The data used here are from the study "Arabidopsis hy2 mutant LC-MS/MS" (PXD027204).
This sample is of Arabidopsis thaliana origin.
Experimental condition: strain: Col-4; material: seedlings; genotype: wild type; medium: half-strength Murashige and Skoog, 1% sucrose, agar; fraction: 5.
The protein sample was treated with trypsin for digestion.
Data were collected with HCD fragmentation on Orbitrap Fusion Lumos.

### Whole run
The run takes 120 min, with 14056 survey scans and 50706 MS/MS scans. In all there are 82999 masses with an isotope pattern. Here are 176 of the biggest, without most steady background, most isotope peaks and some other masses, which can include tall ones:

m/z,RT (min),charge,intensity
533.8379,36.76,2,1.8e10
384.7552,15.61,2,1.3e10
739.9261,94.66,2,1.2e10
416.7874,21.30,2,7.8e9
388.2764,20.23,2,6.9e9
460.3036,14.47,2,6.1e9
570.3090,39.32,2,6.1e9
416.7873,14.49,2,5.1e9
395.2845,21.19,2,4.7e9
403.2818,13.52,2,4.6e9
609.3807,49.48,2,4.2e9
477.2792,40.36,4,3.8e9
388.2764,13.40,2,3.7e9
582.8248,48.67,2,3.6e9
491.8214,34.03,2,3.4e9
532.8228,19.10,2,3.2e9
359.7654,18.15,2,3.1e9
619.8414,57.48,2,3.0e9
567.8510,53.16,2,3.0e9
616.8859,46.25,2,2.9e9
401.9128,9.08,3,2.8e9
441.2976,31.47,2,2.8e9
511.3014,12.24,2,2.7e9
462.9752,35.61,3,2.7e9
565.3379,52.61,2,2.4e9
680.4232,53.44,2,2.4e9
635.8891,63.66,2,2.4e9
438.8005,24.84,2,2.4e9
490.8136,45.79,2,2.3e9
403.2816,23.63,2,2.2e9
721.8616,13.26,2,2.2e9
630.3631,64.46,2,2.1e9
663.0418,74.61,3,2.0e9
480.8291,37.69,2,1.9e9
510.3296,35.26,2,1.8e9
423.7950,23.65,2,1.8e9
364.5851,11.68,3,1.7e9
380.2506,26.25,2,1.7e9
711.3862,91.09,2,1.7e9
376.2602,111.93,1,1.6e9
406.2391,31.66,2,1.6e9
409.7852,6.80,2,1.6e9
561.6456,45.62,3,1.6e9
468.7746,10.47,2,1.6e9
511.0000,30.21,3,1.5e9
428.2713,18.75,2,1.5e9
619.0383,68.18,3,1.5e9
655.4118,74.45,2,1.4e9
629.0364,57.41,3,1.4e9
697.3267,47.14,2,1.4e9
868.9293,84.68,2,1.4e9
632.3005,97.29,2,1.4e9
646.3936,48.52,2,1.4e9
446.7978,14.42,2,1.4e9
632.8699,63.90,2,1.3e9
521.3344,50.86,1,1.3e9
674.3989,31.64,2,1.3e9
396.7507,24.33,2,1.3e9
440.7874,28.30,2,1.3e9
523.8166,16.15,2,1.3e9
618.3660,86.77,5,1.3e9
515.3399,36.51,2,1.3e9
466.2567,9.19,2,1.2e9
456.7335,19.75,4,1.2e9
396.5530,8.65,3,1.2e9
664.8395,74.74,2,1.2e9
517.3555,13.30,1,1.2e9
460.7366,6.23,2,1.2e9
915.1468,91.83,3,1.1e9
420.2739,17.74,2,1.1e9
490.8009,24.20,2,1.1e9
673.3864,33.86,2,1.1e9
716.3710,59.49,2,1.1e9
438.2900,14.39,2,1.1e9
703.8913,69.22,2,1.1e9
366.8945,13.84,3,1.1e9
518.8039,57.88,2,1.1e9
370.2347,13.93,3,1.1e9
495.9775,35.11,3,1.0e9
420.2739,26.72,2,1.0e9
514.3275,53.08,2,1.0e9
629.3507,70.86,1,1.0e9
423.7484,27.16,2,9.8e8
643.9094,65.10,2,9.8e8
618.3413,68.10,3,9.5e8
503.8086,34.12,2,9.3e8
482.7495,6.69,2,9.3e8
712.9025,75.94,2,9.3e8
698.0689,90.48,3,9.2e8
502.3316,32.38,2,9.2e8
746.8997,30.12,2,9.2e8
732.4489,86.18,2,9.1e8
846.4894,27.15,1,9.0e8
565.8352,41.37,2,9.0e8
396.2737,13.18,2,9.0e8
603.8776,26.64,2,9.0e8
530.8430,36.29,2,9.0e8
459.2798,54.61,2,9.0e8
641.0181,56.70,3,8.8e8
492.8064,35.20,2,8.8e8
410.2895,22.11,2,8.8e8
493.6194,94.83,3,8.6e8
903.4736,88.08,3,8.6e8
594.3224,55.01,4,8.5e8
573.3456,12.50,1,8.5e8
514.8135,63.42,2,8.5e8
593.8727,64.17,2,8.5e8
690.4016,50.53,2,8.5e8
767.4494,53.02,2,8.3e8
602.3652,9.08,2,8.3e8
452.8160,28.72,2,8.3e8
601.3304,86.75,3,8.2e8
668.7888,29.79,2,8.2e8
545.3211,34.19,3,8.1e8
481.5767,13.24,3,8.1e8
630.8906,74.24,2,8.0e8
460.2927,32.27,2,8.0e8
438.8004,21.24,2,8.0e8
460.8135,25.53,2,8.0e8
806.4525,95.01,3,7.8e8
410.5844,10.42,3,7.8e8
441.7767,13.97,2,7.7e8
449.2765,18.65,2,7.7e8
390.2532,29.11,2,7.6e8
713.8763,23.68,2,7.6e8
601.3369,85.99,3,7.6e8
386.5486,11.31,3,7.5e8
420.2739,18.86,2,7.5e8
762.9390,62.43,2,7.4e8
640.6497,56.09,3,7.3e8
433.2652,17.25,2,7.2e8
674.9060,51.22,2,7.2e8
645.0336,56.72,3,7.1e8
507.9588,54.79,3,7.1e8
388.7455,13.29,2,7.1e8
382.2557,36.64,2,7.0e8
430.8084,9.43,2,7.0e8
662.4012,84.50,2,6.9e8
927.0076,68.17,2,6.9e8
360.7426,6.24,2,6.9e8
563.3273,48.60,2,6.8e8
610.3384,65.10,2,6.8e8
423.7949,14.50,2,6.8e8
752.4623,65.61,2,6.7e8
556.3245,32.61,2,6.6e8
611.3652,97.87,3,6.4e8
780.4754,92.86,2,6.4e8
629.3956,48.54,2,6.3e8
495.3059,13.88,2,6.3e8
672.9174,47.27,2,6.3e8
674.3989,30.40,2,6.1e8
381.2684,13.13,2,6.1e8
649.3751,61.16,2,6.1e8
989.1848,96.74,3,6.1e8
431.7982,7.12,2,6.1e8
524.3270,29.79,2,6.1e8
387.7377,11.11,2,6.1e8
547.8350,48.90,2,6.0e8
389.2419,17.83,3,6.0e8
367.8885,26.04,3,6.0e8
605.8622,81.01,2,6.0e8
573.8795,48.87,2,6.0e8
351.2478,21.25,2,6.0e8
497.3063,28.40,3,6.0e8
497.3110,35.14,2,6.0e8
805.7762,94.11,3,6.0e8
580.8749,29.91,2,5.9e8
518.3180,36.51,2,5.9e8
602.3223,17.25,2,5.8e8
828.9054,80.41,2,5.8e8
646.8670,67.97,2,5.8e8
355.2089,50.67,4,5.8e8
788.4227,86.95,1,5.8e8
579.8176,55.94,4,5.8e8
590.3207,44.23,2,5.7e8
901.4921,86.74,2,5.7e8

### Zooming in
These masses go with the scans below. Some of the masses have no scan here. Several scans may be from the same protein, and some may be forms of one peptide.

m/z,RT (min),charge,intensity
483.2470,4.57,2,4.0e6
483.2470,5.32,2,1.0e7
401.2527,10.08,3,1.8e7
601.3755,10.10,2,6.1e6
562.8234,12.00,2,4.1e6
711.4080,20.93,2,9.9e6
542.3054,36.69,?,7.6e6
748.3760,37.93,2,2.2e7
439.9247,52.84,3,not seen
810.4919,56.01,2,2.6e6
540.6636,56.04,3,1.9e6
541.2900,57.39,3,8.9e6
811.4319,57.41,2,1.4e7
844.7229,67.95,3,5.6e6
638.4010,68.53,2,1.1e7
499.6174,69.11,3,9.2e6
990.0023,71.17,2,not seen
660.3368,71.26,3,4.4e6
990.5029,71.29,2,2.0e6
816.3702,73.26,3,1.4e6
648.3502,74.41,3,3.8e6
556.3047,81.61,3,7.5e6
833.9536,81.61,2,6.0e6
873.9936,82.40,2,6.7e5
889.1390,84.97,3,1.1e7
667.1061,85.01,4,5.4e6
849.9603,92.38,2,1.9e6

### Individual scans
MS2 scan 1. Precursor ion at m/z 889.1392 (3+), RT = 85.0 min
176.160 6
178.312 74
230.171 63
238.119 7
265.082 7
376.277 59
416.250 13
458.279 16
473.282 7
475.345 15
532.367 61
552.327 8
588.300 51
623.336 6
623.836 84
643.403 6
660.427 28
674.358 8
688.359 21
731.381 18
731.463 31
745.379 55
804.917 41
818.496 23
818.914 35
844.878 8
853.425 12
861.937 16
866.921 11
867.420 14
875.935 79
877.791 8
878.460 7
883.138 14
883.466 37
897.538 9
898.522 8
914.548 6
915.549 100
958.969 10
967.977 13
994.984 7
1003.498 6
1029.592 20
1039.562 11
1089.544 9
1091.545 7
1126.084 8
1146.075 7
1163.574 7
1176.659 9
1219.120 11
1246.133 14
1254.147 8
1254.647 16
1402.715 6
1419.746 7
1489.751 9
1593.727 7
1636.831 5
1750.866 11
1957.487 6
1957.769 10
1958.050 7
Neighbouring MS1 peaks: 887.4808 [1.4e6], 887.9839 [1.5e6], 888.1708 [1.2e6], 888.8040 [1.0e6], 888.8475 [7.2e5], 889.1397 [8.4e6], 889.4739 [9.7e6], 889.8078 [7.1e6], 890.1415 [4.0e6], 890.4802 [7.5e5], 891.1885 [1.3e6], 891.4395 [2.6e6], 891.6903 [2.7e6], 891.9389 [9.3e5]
Identified fragments:
ion	m/z
y1	376.277
y2	475.345
y3	532.367
y4	660.427
y5	731.463
y6	818.496
y7	915.549
y7 2+	458.279
y8	1029.592
y9	1176.659
y11	1419.746
y14 2+	1039.562
b1	416.250
b3	588.300
b4 2+	473.282
b6 2+	623.836
b7 2+	688.359
b8	1489.751
b8 2+	745.379
b9	1636.831
b9 2+	818.914
b10	1750.866
b10 2+	875.935
b12 2+	967.977
b13 2+	1003.498
y4-NH3	643.403
y7-H2O	897.538
y7-NH3	898.522
y11-NH3	1402.715
b10-NH3 2+	867.420
b12-H2O 2+	958.969
b13-NH3 2+	994.984
precursor-H2O 3+	883.138
precursor-NH3 3+	883.466
whole tag	230.171
Sequence: [TMT6plex]-WGDK[TMT6plex]WDENFNPSAQGVK[TMT6plex] (prob. 0.99)

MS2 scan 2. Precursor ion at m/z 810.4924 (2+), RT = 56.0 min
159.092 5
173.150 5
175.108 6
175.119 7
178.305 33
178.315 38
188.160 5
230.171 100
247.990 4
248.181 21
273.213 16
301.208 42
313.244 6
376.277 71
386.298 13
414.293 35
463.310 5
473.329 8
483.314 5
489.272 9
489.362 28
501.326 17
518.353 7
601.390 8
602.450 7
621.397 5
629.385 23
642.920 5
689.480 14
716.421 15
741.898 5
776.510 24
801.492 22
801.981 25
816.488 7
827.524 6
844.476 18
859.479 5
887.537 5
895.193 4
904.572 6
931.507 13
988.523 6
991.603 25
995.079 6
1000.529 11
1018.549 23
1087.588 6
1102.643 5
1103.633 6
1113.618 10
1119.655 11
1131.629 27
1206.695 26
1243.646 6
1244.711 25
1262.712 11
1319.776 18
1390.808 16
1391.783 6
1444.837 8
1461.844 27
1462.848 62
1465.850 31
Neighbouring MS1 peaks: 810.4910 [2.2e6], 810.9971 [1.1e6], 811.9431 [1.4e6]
Identified fragments:
ion	m/z
y1	376.277
y2	489.362
y3	602.450
y4	689.480
y5	776.510
y6	904.572
y7	991.603
y8	1119.655
y9	1206.695
y10	1319.776
b1	301.208
b2	414.293
b3	501.326
b4	629.385
b5	716.421
b6	844.476
b7	931.507
b8	1018.549
b9	1131.629
b10	1244.711
y6-NH3	887.537
y8-NH3	1102.643
b3-H2O	483.314
b8-H2O	1000.529
b9-H2O	1113.618
a1	273.213
a2	386.298
a3	473.329
a4	601.390
a9	1103.633
precursor-H2O 2+	801.492
precursor-NH3 2+	801.981
whole tag	230.171
Sequence: [TMT6plex]-ALSQSQSSLLK[TMT6plex] (prob. 0.99)

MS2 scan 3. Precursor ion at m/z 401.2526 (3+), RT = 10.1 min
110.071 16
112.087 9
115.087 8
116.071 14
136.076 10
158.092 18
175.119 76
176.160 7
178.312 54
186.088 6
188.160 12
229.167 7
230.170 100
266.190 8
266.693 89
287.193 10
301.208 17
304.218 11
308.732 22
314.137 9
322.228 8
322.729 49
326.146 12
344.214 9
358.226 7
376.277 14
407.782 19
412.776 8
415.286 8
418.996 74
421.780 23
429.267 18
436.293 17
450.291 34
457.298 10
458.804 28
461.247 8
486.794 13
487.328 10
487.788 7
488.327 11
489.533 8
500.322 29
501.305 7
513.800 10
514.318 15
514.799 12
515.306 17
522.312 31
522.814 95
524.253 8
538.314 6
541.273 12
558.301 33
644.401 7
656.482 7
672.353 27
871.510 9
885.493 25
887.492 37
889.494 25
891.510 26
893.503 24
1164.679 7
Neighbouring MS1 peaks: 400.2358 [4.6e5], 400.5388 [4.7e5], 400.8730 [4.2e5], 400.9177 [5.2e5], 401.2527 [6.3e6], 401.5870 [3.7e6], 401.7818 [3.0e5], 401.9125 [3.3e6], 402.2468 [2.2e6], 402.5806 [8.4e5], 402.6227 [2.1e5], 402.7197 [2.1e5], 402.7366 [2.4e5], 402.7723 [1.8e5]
Identified fragments:
ion	m/z
y1	175.119
y4	461.247
y5	558.301
b1	287.193
b2 2+	322.729
b4 2+	421.780
b5 2+	450.291
b6 2+	514.318
y1-NH3	158.092
y5-NH3	541.273
b4-H2O 2+	412.776
imm(R-NH3)	112.087
whole tag	230.170
Sequence: [TMT6plex]-GK[TMT6plex]PTGQR (prob. 0.90)

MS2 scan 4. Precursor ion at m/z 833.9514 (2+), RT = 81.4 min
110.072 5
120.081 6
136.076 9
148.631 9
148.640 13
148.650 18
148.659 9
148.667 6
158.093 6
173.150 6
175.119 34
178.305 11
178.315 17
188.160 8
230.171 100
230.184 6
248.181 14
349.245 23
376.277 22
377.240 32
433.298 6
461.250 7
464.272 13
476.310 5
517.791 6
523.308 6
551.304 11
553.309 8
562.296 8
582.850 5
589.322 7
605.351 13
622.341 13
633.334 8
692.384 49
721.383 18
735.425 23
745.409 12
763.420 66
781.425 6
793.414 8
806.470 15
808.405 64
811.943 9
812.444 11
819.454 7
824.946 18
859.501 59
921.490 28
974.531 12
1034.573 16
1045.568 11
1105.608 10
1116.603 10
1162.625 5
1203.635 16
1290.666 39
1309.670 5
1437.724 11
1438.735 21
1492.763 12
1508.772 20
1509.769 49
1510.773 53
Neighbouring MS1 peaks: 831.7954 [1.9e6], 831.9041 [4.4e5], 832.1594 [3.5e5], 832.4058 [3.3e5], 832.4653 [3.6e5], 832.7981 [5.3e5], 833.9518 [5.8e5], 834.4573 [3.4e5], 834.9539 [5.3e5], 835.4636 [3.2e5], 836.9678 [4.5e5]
Identified fragments:
ion	m/z
y1	175.119
y6	562.296
y7	633.334
y9	859.501
y10	974.531
y11	1045.568
y12	1116.603
y13	1203.635
y14	1290.666
b1	377.240
b2	464.272
b3	551.304
b4	622.341
b6	808.405
b7	921.490
b8	1034.573
b9	1105.608
b10	1162.625
y1-NH3	158.093
a1	349.245
a3	523.308
precursor-H2O 2+	824.946
imm(F)	120.081
whole tag	230.171
Sequence: [TMT6plex]-FSSAADILAGTSAAR (prob. 0.99)

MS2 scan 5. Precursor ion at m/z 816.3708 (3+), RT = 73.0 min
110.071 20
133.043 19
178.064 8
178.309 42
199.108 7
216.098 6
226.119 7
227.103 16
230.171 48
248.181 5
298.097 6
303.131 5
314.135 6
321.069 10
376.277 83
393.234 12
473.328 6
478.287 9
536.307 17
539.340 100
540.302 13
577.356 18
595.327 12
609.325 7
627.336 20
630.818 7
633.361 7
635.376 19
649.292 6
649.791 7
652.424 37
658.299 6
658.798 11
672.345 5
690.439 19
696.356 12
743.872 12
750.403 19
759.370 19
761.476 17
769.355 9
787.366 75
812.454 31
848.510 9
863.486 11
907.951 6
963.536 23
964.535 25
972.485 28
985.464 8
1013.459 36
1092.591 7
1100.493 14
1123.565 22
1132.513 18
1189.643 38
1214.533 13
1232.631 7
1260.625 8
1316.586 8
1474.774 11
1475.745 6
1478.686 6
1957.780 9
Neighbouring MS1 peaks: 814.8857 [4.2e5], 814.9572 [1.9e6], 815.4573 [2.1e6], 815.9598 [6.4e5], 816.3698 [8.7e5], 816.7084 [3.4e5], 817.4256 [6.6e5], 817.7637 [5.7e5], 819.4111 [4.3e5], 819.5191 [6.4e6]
Identified fragments:
ion	m/z
y1	376.277
y2	539.340
y3	652.424
y4	812.454
y5	972.485
y6	1132.513
b1	393.234
b2	540.302
b3	627.336
b4	787.366
b6	1013.459
b7	1100.493
b8	1214.533
b3-H2O	609.325
b4-H2O	769.355
a4	759.370
a6	985.464
internal PE-CO	199.108
internal NT	216.098
internal PE	227.103
internal SNT	303.131
internal PES	314.135
internal C[Carbamidomethyl]C[Carbamidomethyl]	321.069
imm(C(cam))	133.043
whole tag	230.171
Sequence: [TMT6plex]-YFSC[Carbamidomethyl]PESNTC[Carbamidomethyl]C[Carbamidomethyl]C[Carbamidomethyl]LYK[TMT6plex] (prob. 0.99)

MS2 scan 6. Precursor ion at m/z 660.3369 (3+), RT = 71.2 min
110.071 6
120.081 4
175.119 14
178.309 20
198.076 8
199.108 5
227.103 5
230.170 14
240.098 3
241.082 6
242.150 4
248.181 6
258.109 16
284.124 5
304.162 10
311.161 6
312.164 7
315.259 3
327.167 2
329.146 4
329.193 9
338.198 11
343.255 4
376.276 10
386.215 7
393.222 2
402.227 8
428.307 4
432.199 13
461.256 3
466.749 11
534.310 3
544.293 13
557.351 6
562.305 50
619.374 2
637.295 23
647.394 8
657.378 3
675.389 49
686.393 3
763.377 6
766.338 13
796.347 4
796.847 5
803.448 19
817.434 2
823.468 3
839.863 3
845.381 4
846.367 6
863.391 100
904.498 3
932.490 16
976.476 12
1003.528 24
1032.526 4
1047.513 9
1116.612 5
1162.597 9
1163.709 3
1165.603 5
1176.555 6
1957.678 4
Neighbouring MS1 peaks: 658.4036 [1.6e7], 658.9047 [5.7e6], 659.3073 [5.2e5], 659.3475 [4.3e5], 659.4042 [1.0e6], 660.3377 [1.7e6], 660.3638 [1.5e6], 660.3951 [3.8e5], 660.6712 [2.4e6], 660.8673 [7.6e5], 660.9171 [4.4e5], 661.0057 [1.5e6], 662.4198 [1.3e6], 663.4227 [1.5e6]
Identified fragments:
ion	m/z
y1	175.119
y2	304.162
y5	637.295
y6	766.338
y7	863.391
y7 2+	432.199
y8	976.476
y9	1047.513
y10	1176.555
b3	461.256
b4	562.305
b5	675.389
b6	803.448
b7	932.490
b8	1003.528
b9	1116.612
y7-H2O	845.381
y7-NH3	846.367
b4-H2O	544.293
b5-H2O	657.378
a4	534.310
a5	647.394
a7	904.498
internal PE-CO	199.108
internal PE	227.103
internal QE-H2O	240.098
internal IQ	242.150
internal QE	258.109
internal PEG	284.124
internal QEA	329.146
imm(F)	120.081
whole tag	230.170
Sequence: [TMT6plex]-GSSTIQEALPEGFEER (prob. 0.99)

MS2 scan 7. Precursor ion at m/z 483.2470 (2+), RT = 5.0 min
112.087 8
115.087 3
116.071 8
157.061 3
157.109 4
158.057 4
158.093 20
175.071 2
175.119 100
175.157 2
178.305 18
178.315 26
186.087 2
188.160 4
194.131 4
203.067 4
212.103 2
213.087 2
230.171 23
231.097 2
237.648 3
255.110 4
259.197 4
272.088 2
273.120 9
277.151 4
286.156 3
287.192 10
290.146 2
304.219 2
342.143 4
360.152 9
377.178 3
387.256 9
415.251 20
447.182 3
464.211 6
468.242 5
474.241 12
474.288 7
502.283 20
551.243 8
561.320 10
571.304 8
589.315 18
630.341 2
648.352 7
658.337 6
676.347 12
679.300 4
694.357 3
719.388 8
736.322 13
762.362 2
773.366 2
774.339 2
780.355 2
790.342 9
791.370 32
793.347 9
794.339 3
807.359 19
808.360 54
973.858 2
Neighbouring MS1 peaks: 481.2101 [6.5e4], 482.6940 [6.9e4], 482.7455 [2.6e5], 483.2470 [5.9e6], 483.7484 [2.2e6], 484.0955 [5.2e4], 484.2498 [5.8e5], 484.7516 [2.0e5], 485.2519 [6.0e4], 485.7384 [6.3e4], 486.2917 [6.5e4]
Identified fragments:
ion	m/z
y1	175.119
y2	290.146
y3	377.178
y4	464.211
y5	551.243
y6	679.300
b1	287.192
b2	415.251
b3	502.283
b4	589.315
b5	676.347
b6	791.370
y1-H2O	157.109
y1-NH3	158.093
y2-NH3	273.120
y3-NH3	360.152
y4-NH3	447.182
b4-H2O	571.304
b5-H2O	658.337
b6-H2O	773.366
a1	259.197
a2	387.256
a3	474.288
a4	561.320
a5	648.352
precursor-H2O 2+	474.241
internal SS-H2O	157.061
internal SS	175.071
internal SD	203.067
imm(R-NH3)	112.087
whole tag	230.171
Sequence: [TMT6plex]-GQSSSDR (prob. 0.99)

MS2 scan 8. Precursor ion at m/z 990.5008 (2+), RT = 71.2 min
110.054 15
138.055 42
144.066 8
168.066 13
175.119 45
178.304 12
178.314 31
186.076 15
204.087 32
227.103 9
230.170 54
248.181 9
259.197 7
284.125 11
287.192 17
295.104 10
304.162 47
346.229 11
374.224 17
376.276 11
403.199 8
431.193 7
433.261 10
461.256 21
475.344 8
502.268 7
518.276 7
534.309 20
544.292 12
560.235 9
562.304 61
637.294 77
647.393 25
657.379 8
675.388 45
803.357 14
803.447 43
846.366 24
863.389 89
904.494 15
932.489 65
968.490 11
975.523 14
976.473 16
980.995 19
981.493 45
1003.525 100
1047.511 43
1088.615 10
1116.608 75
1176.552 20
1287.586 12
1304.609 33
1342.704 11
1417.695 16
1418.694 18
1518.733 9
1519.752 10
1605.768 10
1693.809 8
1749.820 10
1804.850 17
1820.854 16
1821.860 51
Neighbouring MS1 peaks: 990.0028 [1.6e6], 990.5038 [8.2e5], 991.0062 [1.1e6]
Identified fragments:
ion	m/z
y1	175.119
y2	304.162
y5	637.294
y7	863.389
y8	976.473
y9	1047.511
y10	1176.552
y11	1304.609
y12	1417.695
y13	1518.733
y14	1605.768
b1	287.192
b2	374.224
b3	461.256
b4	562.304
b5	675.388
b6	803.447
b7	932.489
b8	1003.525
b9	1116.608
b11	1342.704
y7-NH3	846.366
y11-NH3	1287.586
b4-H2O	544.292
b5-H2O	657.379
a1	259.197
a2	346.229
a3	433.261
a4	534.309
a5	647.393
a7	904.494
a9	1088.615
precursor-H2O 2+	980.995
precursor-NH3 2+	981.493
internal PE	227.103
internal PEG	284.125
internal PEGF	431.193
internal PEGFE	560.235
whole tag	230.170
y12 13C	1418.694
Sequence: [TMT6plex]-GSSTIQEALPEGFEER at M+1 (prob. 0.99)

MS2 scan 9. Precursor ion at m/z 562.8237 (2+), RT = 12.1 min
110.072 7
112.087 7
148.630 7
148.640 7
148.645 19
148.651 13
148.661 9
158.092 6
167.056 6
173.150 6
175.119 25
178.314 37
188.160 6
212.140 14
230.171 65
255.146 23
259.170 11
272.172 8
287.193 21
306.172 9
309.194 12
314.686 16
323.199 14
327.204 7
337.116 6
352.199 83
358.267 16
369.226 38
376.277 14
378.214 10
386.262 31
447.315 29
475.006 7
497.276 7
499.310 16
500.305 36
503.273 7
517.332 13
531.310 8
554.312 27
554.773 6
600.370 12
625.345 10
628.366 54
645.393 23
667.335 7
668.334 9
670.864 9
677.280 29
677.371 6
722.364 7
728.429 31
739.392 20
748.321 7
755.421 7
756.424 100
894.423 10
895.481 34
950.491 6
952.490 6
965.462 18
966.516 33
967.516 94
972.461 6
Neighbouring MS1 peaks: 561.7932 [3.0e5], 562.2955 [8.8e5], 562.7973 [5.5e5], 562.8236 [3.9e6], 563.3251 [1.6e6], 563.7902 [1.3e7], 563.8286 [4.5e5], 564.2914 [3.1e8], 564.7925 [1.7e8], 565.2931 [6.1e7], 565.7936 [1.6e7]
Identified fragments:
ion	m/z
y1	175.119
y2	272.172
y3	369.226
y5	625.345
y6	739.392
b1	287.193
b2	386.262
b3	500.305
b4	628.366
b5	756.424
y1-NH3	158.092
y2-NH3	255.146
y3-NH3	352.199
y6-NH3	722.364
a2	358.267
a4	600.370
a5	728.429
precursor-NH3 2+	554.312
imm(R-NH3)	112.087
whole tag	230.171
Sequence: [TMT6plex]-GVNQQPPR (prob. 0.99)

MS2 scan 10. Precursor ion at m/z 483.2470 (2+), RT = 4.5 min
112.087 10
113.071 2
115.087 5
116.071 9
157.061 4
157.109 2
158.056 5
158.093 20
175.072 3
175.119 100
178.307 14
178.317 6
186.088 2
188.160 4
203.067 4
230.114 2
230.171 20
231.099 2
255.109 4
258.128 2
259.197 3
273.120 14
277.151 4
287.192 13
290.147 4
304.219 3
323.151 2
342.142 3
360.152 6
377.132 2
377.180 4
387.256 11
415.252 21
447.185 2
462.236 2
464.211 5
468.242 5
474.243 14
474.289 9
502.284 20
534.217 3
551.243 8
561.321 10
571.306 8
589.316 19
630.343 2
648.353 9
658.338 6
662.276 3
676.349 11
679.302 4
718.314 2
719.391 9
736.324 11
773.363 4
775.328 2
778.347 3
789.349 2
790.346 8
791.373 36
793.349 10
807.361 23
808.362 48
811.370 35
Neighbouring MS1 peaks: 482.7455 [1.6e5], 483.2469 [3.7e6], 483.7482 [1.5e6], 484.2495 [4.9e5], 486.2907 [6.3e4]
Same precursor as scan 7. Recurring here: scan 7's b5, b6, y1, y2, y3, y4, y5 and y6.
Identified fragments:
ion	m/z
y1	175.119
y2	290.147
y3	377.180
y4	464.211
y5	551.243
y6	679.302
b1	287.192
b2	415.252
b3	502.284
b4	589.316
b5	676.349
b6	791.373
y1-H2O	157.109
y1-NH3	158.093
y2-NH3	273.120
y3-NH3	360.152
y4-NH3	447.185
y5-NH3	534.217
y6-NH3	662.276
b4-H2O	571.306
b5-H2O	658.338
b6-H2O	773.363
a1	259.197
a2	387.256
a3	474.289
a4	561.321
a5	648.353
precursor-H2O 2+	474.243
internal SS-H2O	157.061
internal SS	175.072
internal SD	203.067
internal SSSD	377.132
imm(R-NH3)	112.087
whole tag	230.171
Sequence: [TMT6plex]-GQSSSDR (prob. 0.99)

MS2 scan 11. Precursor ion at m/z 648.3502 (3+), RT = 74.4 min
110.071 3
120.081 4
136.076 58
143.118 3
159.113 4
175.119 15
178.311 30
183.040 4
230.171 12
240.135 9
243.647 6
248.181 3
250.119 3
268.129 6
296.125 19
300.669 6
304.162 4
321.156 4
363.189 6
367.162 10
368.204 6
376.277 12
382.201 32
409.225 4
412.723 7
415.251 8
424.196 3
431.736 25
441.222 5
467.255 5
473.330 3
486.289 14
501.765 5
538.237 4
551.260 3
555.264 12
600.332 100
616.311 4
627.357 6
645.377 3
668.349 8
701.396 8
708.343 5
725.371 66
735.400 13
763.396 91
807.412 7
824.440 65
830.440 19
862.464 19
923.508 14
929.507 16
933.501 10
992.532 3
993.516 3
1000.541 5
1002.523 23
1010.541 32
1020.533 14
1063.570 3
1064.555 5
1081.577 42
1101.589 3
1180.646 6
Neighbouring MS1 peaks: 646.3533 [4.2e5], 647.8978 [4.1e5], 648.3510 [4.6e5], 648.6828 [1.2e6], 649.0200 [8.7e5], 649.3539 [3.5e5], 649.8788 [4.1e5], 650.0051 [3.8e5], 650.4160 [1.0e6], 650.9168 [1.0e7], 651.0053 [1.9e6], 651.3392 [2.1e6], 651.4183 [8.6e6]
Identified fragments:
ion	m/z
y1	175.119
y2	304.162
y3	441.222
y4	555.264
y5	668.349
y6	725.371
y6 2+	363.189
y7	824.440
y7 2+	412.723
y8	923.508
y9	1010.541
y10	1081.577
y11	1180.646
b2	415.251
b3	486.289
b4	600.332
b5	763.396
b6	862.464
b7	933.501
b8	1020.533
y3-NH3	424.196
y4-NH3	538.237
y6-NH3	708.343
y7-NH3	807.412
y9-H2O	992.532
y9-NH3	993.516
y10-H2O	1063.570
y10-NH3	1064.555
b8-H2O	1002.523
b9-H2O	1101.589
a5	735.400
imm(H)	110.071
imm(Y)	136.076
whole tag	230.171
Sequence: [TMT6plex]-NAANYVASVVGINHER (prob. 0.99)

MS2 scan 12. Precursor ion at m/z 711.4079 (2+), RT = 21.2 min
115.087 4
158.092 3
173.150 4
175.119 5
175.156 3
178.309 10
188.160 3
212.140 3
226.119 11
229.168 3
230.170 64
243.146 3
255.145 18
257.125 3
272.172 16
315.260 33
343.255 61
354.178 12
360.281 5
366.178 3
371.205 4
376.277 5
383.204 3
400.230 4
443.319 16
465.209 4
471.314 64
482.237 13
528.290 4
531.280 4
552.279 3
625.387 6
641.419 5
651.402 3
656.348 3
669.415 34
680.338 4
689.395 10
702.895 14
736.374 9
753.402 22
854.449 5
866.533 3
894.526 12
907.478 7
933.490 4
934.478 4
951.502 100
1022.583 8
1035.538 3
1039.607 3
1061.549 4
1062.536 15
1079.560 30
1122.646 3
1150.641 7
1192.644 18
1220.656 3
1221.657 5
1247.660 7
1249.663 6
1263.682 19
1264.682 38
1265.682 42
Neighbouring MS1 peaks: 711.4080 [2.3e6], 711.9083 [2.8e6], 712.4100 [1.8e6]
Identified fragments:
ion	m/z
y1	175.119
y2	272.172
y3	400.230
y4	528.290
y5	656.348
y6	753.402
y7	854.449
y8	951.502
y9	1079.560
b1	343.255
b2	471.314
b4	669.415
b6	894.526
b7	1022.583
b8	1150.641
y1-NH3	158.092
y2-NH3	255.145
y3-NH3	383.204
y6-NH3	736.374
y8-H2O	933.490
y8-NH3	934.478
y9-H2O	1061.549
y9-NH3	1062.536
y9-H2O 2+	531.280
b4-H2O	651.402
a1	315.260
a2	443.319
a4	641.419
a6	866.533
a8	1122.646
precursor-NH3 2+	702.895
internal QP	226.119
internal QQ	257.125
internal PQQ	354.178
internal PQQQ	482.237
internal PTPQQ	552.279
internal PTPQQQ	680.338
whole tag	230.170
Sequence: [TMT6plex]-LQPTPQQQPR (prob. 0.99)

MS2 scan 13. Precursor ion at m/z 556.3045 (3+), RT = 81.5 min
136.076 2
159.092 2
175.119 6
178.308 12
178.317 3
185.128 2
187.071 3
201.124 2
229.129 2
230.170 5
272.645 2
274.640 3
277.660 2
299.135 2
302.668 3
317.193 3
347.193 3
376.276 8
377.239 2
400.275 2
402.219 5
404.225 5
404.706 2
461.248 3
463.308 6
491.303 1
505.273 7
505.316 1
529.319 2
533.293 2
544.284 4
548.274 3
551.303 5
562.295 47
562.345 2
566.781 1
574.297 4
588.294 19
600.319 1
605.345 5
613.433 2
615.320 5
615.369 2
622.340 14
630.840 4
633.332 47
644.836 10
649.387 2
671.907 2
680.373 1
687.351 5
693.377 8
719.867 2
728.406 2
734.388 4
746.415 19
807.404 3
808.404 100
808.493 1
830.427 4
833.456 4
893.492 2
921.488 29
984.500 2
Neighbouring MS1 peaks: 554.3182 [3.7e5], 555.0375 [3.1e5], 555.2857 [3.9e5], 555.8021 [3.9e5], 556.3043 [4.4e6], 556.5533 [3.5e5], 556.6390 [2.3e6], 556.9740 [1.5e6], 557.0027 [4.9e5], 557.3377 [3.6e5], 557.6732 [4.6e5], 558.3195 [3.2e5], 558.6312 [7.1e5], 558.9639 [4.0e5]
The same neutral mass as scan 4, at another charge and at about the same time. Shared peaks include that scan's b1, b3, b4, b6, b7, y1, y6 and y7.
Identified fragments:
ion	m/z
y1	175.119
y3	317.193
y4	404.225
y5	505.273
y6	562.295
y7	633.332
y8	746.415
b1	377.239
b3	551.303
b4	622.340
b5	693.377
b6	808.404
b7	921.488
y2-NH3	229.129
y6-H2O	544.284
y6-H2O 2+	272.645
y7-H2O	615.320
y8-H2O	728.406
b3-H2O	533.293
a7	893.492
internal LA	185.128
internal AD	187.071
whole tag	230.170
Sequence: [TMT6plex]-FSSAADILAGTSAAR (prob. 0.99)

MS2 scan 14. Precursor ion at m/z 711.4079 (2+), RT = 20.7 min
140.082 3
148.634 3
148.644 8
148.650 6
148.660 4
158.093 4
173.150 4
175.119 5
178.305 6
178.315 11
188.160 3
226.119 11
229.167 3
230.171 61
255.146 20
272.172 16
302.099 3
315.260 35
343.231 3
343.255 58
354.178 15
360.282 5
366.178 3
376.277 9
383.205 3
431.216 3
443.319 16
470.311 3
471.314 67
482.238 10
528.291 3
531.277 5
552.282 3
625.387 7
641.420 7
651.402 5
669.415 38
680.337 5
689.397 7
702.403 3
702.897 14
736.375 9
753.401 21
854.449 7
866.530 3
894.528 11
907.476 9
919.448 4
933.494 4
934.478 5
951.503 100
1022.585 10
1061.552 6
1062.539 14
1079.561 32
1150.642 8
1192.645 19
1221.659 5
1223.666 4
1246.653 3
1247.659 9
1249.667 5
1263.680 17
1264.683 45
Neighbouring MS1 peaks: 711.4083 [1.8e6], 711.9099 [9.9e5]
The same precursor as scan 12. The peaks in common include that scan's b8, y1, y2, y4, y6, y7, y8 and y9.
Identified fragments:
ion	m/z
y1	175.119
y2	272.172
y4	528.291
y6	753.401
y7	854.449
y8	951.503
y9	1079.561
b1	343.255
b2	471.314
b4	669.415
b6	894.528
b7	1022.585
b8	1150.642
y1-NH3	158.093
y2-NH3	255.146
y3-NH3	383.205
y6-NH3	736.375
y8-H2O	933.494
y8-NH3	934.478
y9-H2O	1061.552
y9-NH3	1062.539
y9-H2O 2+	531.277
b4-H2O	651.402
a1	315.260
a2	443.319
a4	641.420
a6	866.530
precursor-H2O 2+	702.403
precursor-NH3 2+	702.897
internal QP	226.119
internal PQQ	354.178
internal PQQQ	482.238
internal PTPQQ	552.282
internal PTPQQQ	680.337
whole tag	230.171
Sequence: [TMT6plex]-LQPTPQQQPR (prob. 0.99)

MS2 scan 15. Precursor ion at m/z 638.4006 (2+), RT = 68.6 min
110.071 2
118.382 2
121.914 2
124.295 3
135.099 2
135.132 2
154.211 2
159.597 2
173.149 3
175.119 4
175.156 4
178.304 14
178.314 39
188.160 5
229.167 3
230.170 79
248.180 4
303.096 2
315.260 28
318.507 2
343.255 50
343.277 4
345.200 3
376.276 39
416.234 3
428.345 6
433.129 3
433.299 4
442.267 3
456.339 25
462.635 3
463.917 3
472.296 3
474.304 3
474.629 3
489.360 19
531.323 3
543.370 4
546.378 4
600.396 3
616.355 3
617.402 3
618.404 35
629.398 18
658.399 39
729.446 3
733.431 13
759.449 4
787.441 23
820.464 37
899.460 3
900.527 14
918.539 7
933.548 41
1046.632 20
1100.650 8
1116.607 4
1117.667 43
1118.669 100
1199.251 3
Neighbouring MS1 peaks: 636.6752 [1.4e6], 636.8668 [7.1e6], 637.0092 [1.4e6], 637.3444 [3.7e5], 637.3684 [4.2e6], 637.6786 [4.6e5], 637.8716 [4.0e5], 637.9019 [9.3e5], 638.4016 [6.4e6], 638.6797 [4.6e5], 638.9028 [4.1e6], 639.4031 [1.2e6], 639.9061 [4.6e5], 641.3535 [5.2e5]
Identified fragments:
ion	m/z
y1	376.276
y2	489.360
y3	618.404
y4	733.431
y5	820.464
y6	933.548
b1	343.255
b2	456.339
b3	543.370
b4	658.399
b5	787.441
b6	900.527
y3-H2O	600.396
a1	315.260
a2	428.345
a5	759.449
precursor-H2O 2+	629.398
whole tag	230.170
Sequence: [TMT6plex]-LLSDELK[TMT6plex] (prob. 0.99)

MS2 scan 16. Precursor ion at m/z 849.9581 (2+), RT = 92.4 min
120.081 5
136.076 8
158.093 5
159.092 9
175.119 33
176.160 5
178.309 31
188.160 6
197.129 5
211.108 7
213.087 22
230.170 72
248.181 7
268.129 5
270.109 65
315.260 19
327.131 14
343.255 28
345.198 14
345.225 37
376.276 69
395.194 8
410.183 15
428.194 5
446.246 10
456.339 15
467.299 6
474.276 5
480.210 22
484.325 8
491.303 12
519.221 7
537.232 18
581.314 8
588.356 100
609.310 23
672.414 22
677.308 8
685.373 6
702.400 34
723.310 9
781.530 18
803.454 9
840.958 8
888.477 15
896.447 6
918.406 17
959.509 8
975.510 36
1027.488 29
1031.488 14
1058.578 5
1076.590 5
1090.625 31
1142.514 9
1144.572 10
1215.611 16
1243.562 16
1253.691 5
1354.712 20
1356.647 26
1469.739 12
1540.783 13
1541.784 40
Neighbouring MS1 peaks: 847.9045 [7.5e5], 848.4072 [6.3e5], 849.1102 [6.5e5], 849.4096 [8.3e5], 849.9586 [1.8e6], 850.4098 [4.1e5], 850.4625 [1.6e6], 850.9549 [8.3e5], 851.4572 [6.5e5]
Identified fragments:
ion	m/z
y1	175.119
y3	345.225
y8	896.447
y9	1027.488
y10	1142.514
y11	1243.562
y12	1356.647
b1	343.255
b2	456.339
b4	672.414
b5	803.454
b8	1076.590
y1-NH3	158.093
b7-H2O	959.509
b8-H2O	1058.578
a1	315.260
imm(Y)	136.076
whole tag	230.170
Sequence: [TMT6plex]-ILTDMSSVYDVAR (prob. 0.90)

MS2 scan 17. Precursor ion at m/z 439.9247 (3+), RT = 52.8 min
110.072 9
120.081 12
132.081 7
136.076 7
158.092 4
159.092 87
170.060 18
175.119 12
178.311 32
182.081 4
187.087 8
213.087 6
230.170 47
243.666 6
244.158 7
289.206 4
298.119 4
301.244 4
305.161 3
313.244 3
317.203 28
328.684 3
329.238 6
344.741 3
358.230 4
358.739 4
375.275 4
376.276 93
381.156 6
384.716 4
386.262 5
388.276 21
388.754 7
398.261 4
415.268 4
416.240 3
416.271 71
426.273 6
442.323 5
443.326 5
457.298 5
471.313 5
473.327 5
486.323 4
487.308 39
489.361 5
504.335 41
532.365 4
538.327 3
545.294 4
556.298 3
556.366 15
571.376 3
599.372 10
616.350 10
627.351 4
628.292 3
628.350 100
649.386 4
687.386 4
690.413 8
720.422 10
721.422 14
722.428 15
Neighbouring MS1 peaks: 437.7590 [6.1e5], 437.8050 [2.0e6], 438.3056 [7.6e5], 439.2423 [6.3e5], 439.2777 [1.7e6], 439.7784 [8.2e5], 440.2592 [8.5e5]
Identified fragments:
ion	m/z
y1	376.276
y2	504.335
y3	690.413
b1	317.203
b2	416.271
b4	628.350
y2-H2O	486.323
y2-NH3	487.308
y2-NH3 2+	244.158
b2-H2O	398.261
a1	289.206
a2	388.276
internal PD	213.087
imm(W)	159.092
whole tag	230.170
Sequence: [TMT6plex]-SVPDWQK[TMT6plex] (prob. 0.95)

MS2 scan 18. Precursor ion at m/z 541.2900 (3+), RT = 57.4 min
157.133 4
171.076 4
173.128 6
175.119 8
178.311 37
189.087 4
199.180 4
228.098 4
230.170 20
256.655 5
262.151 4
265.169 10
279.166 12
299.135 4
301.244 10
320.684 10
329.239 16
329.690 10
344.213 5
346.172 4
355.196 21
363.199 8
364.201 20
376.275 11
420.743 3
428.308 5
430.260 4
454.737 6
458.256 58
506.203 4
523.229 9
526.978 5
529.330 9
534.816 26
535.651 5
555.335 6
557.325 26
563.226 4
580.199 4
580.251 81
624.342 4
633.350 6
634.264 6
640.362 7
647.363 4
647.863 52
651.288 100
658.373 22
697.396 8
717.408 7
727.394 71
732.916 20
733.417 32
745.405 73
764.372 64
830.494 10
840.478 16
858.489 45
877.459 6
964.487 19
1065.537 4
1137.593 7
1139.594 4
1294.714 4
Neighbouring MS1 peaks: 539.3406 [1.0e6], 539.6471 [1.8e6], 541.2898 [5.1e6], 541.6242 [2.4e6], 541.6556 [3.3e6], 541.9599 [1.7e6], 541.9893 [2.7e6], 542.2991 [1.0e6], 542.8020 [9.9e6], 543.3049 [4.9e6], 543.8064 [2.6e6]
Identified fragments:
ion	m/z
y1	175.119
y2	262.151
y3	363.199
y4	523.229
y5	580.251
y6	651.288
y7	764.372
y8	877.459
y9	964.487
y10	1065.537
b1	344.213
b2	458.256
b3	557.325
b4	658.373
b5	745.405
b6	858.489
y3-NH3	346.172
y4-NH3	506.203
y5-NH3	563.226
y6-NH3	634.264
b4-H2O	640.362
b5-H2O	727.394
b6-H2O	840.478
a2	430.260
a3	529.330
a5	717.408
a6	830.494
internal TS-H2O	171.076
internal TS	189.087
whole tag	230.170
Sequence: [TMT6plex]-NNVTSIIAGC[Carbamidomethyl]TSR (prob. 0.99)

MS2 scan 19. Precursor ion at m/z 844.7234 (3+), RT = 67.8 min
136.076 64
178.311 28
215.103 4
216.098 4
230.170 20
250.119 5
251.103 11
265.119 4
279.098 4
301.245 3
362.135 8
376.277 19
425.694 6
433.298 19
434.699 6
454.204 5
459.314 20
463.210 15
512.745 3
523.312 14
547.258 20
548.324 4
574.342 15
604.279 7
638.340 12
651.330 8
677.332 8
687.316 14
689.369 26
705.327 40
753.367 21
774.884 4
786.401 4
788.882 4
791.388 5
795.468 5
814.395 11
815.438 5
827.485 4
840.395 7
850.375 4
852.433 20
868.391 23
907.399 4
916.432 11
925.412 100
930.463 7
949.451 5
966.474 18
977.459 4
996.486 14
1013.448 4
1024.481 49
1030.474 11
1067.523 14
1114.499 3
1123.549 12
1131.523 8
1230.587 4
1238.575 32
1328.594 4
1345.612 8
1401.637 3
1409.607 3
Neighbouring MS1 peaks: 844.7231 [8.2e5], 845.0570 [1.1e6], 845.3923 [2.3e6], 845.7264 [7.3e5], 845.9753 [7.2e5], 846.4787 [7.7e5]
Identified fragments:
ion	m/z
y1	376.277
y2	523.312
y3	638.340
y4	753.367
y5	916.432
y6	1030.474
y7	1131.523
y9	1409.607
b3	547.258
b4	604.279
b5	705.327
b6	868.391
b7	925.412
b8	1024.481
b9	1123.549
b10	1238.575
b11	1401.637
y2-CH4SO	459.314
y3-CH4SO	574.342
y4-CH4SO	689.369
y5-CH4SO	852.433
y6-CH4SO	966.474
y6-NH3	1013.448
y7-CH4SO	1067.523
y7-NH3	1114.499
y8-CH4SO	1230.587
y9-CH4SO	1345.612
b5-H2O	687.316
b6-H2O	850.375
b7-H2O	907.399
a5	677.332
a6	840.395
a8	996.486
internal VD	215.103
internal TN	216.098
internal DY-CO	251.103
internal TY	265.119
internal DY	279.098
imm(Y)	136.076
whole tag	230.170
Sequence: [TMT6plex]-DSDGTYGVVDYTNYDDM[Oxidation]K[TMT6plex] (prob. 0.99)

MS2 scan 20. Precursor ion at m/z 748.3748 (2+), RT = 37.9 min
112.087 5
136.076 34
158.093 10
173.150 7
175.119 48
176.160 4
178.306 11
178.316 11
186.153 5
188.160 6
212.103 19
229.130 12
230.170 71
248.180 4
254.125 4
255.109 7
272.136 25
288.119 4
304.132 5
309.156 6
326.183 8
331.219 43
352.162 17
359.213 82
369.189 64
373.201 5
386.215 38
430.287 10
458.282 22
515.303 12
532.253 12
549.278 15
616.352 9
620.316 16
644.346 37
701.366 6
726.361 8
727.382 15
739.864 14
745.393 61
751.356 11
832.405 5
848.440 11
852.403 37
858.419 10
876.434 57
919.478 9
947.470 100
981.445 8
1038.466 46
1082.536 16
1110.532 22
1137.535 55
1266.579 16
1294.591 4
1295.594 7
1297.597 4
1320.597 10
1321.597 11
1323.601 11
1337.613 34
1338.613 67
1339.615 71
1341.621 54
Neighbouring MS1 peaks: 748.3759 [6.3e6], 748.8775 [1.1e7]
Identified fragments:
ion	m/z
y1	175.119
y3	386.215
y4	549.278
y5	620.316
y6	751.356
y7	852.403
y8	981.445
y9	1038.466
y10	1137.535
b1	359.213
b2	458.282
b3	515.303
b4	644.346
b5	745.393
b6	876.434
b7	947.470
b8	1110.532
y1-NH3	158.093
y2-NH3	272.136
y3-NH3	369.189
y4-NH3	532.253
b5-H2O	727.382
b6-H2O	858.419
a1	331.219
a2	430.287
a4	616.352
a6	848.440
a7	919.478
a8	1082.536
precursor-NH3 2+	739.864
internal PN	212.103
internal GET	288.119
internal TMA	304.132
imm(R-NH3)	112.087
imm(Y)	136.076
whole tag	230.170
Sequence: [TMT6plex]-EVGETMAYPNR (prob. 0.99)

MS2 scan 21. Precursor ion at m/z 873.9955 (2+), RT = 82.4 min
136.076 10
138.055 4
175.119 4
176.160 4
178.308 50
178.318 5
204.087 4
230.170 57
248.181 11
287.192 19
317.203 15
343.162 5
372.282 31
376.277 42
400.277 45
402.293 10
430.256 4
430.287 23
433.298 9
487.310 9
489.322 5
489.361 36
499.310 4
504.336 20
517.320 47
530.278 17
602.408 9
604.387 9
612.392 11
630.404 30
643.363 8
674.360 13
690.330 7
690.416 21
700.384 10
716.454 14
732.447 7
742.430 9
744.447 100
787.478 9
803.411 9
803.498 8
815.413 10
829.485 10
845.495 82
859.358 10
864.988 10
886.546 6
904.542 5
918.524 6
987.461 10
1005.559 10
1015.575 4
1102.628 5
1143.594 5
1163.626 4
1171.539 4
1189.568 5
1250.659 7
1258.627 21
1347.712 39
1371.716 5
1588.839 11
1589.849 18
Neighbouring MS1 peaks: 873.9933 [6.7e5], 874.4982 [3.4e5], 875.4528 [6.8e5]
Identified fragments:
ion	m/z
y1	376.277
y2	489.361
y3	604.387
y4	732.447
y5	918.524
y6	1005.559
y8	1163.626
y9	1250.659
y10	1347.712
y10 2+	674.360
b1	287.192
b2	400.277
b6	742.430
b9	1143.594
b10	1258.627
b11	1371.716
a2	372.282
precursor-H2O 2+	864.988
internal PSSA	343.162
whole tag	230.170
Sequence: [TMT6plex]-GLPSSASWQDLK[TMT6plex] (prob. 0.99)

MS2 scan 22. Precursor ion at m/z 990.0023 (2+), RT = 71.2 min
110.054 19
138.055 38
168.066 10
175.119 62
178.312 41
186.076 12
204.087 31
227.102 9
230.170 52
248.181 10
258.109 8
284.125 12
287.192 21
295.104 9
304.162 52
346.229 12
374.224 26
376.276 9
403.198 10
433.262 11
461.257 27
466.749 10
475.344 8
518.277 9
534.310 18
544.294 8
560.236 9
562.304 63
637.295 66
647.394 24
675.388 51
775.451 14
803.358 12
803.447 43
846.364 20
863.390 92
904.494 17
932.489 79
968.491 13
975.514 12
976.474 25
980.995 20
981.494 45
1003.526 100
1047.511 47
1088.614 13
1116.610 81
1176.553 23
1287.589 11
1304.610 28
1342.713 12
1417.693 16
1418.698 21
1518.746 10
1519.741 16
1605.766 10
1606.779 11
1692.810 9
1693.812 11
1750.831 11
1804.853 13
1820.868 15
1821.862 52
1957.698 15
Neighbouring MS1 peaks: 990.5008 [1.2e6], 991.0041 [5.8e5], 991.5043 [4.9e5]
Same neutral mass as scan 6, in a different charge state and at about the same time. The peaks in common include scan 6's b9, y1, y2, y5, y7, y8, y9 and y10.
Identified fragments:
ion	m/z
y1	175.119
y2	304.162
y5	637.295
y7	863.390
y8	976.474
y9	1047.511
y10	1176.553
y11	1304.610
y12	1417.693
y13	1518.746
y14	1605.766
y15	1692.810
b1	287.192
b2	374.224
b3	461.257
b4	562.304
b5	675.388
b6	803.447
b7	932.489
b8	1003.526
b9	1116.610
b11	1342.713
y7-NH3	846.364
y11-NH3	1287.589
b4-H2O	544.294
a2	346.229
a3	433.262
a4	534.310
a5	647.394
a6	775.451
a7	904.494
a9	1088.614
precursor-H2O 2+	980.995
precursor-NH3 2+	981.494
internal PE	227.102
internal QE	258.109
internal PEG	284.125
internal PEGFE	560.236
whole tag	230.170
y12 13C	1418.698
y13 13C	1519.741
y14 13C	1606.779
y15 13C	1693.812
Sequence: [TMT6plex]-GSSTIQEALPEGFEER (prob. 0.99)

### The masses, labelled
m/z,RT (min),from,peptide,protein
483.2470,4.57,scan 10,[TMT6plex]-GQSSSDR,SR34A
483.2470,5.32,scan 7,[TMT6plex]-GQSSSDR,SR34A
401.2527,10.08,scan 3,[TMT6plex]-GK[TMT6plex]PTGQR,MUSE7
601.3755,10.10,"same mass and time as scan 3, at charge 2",[TMT6plex]-GK[TMT6plex]PTGQR,MUSE7
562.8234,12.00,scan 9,[TMT6plex]-GVNQQPPR,At2g45640
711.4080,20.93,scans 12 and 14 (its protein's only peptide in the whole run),[TMT6plex]-LQPTPQQQPR,hypothetical protein (A0A7G2E7P8) (rests on one peptide)
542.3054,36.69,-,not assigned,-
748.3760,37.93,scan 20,[TMT6plex]-EVGETMAYPNR,At2g45640
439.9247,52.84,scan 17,[TMT6plex]-SVPDWQK[TMT6plex],PAA1
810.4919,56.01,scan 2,[TMT6plex]-ALSQSQSSLLK[TMT6plex],MIP3
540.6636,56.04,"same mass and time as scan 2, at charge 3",[TMT6plex]-ALSQSQSSLLK[TMT6plex],MIP3
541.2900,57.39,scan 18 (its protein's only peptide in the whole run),[TMT6plex]-NNVTSIIAGC[Carbamidomethyl]TSR,CLPP4 (rests on one peptide)
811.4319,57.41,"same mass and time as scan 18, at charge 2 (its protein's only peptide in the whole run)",[TMT6plex]-NNVTSIIAGC[Carbamidomethyl]TSR,CLPP4 (rests on one peptide)
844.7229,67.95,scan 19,[TMT6plex]-DSDGTYGVVDYTNYDDM[Oxidation]K[TMT6plex],SR34A
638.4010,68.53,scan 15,[TMT6plex]-LLSDELK[TMT6plex],UGT79B2 (or a close relative)
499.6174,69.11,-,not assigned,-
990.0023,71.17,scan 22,[TMT6plex]-GSSTIQEALPEGFEER,UGT79B2 (or a close relative)
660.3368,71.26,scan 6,[TMT6plex]-GSSTIQEALPEGFEER,UGT79B2 (or a close relative)
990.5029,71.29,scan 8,[TMT6plex]-GSSTIQEALPEGFEER at M+1,UGT79B2 (or a close relative)
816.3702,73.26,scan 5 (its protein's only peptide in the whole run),[TMT6plex]-YFSC[Carbamidomethyl]PESNTC[Carbamidomethyl]C[Carbamidomethyl]C[Carbamidomethyl]LYK[TMT6plex],RD21B (rests on one peptide)
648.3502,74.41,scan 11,[TMT6plex]-NAANYVASVVGINHER,PAA1
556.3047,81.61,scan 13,[TMT6plex]-FSSAADILAGTSAAR,MUSE7
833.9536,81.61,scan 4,[TMT6plex]-FSSAADILAGTSAAR,MUSE7
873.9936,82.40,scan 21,[TMT6plex]-GLPSSASWQDLK[TMT6plex],SR34A (or a close relative)
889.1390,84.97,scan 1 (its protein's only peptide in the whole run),[TMT6plex]-WGDK[TMT6plex]WDENFNPSAQGVK[TMT6plex],LESV (rests on one peptide)
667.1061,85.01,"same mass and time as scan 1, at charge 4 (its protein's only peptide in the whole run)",[TMT6plex]-WGDK[TMT6plex]WDENFNPSAQGVK[TMT6plex],LESV (rests on one peptide)
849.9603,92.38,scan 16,[TMT6plex]-ILTDMSSVYDVAR,MIP3

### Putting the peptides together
- Scans 2 and 16: 2 peptides of Sec1 family domain-containing protein MIP3 (MIP3, F4IP69). These scans cover residues 282-294 and 479-489 of its 838 residues.
- Scans 3, 4 and 13: 2 peptides of 28 kDa heat/acid-stable phosphoprotein-like protein (MUSE7, Q9FNM0). These scans cover residues 8-14 and 16-30 of its 164 residues.
- Scans 6, 8, 15 and 22: 2 peptides of UDP-glycosyltransferase 79B2 (UGT79B2, Q9T080). These scans cover residues 298-313 and 373-379 of its 455 residues. Each could also come from a close relative.
- Scans 7, 10, 19 and 21: 3 peptides of Serine/arginine-rich splicing factor SR34A (SR34A, A2RVS6). These scans cover residues 85-91, 128-139 and 156-173 of its 300 residues. 1 of the peptides could also come from a close relative.
- Scans 9 and 20: 2 peptides of Histone deacetylase complex subunit SAP18 (At2g45640, O64644). These scans cover residues 20-27 and 117-127 of its 152 residues.
- Scans 11 and 17: 2 peptides of Copper-transporting ATPase PAA1, chloroplastic (PAA1, Q9SZC9). These scans cover residues 198-204 and 764-779 of its 949 residues.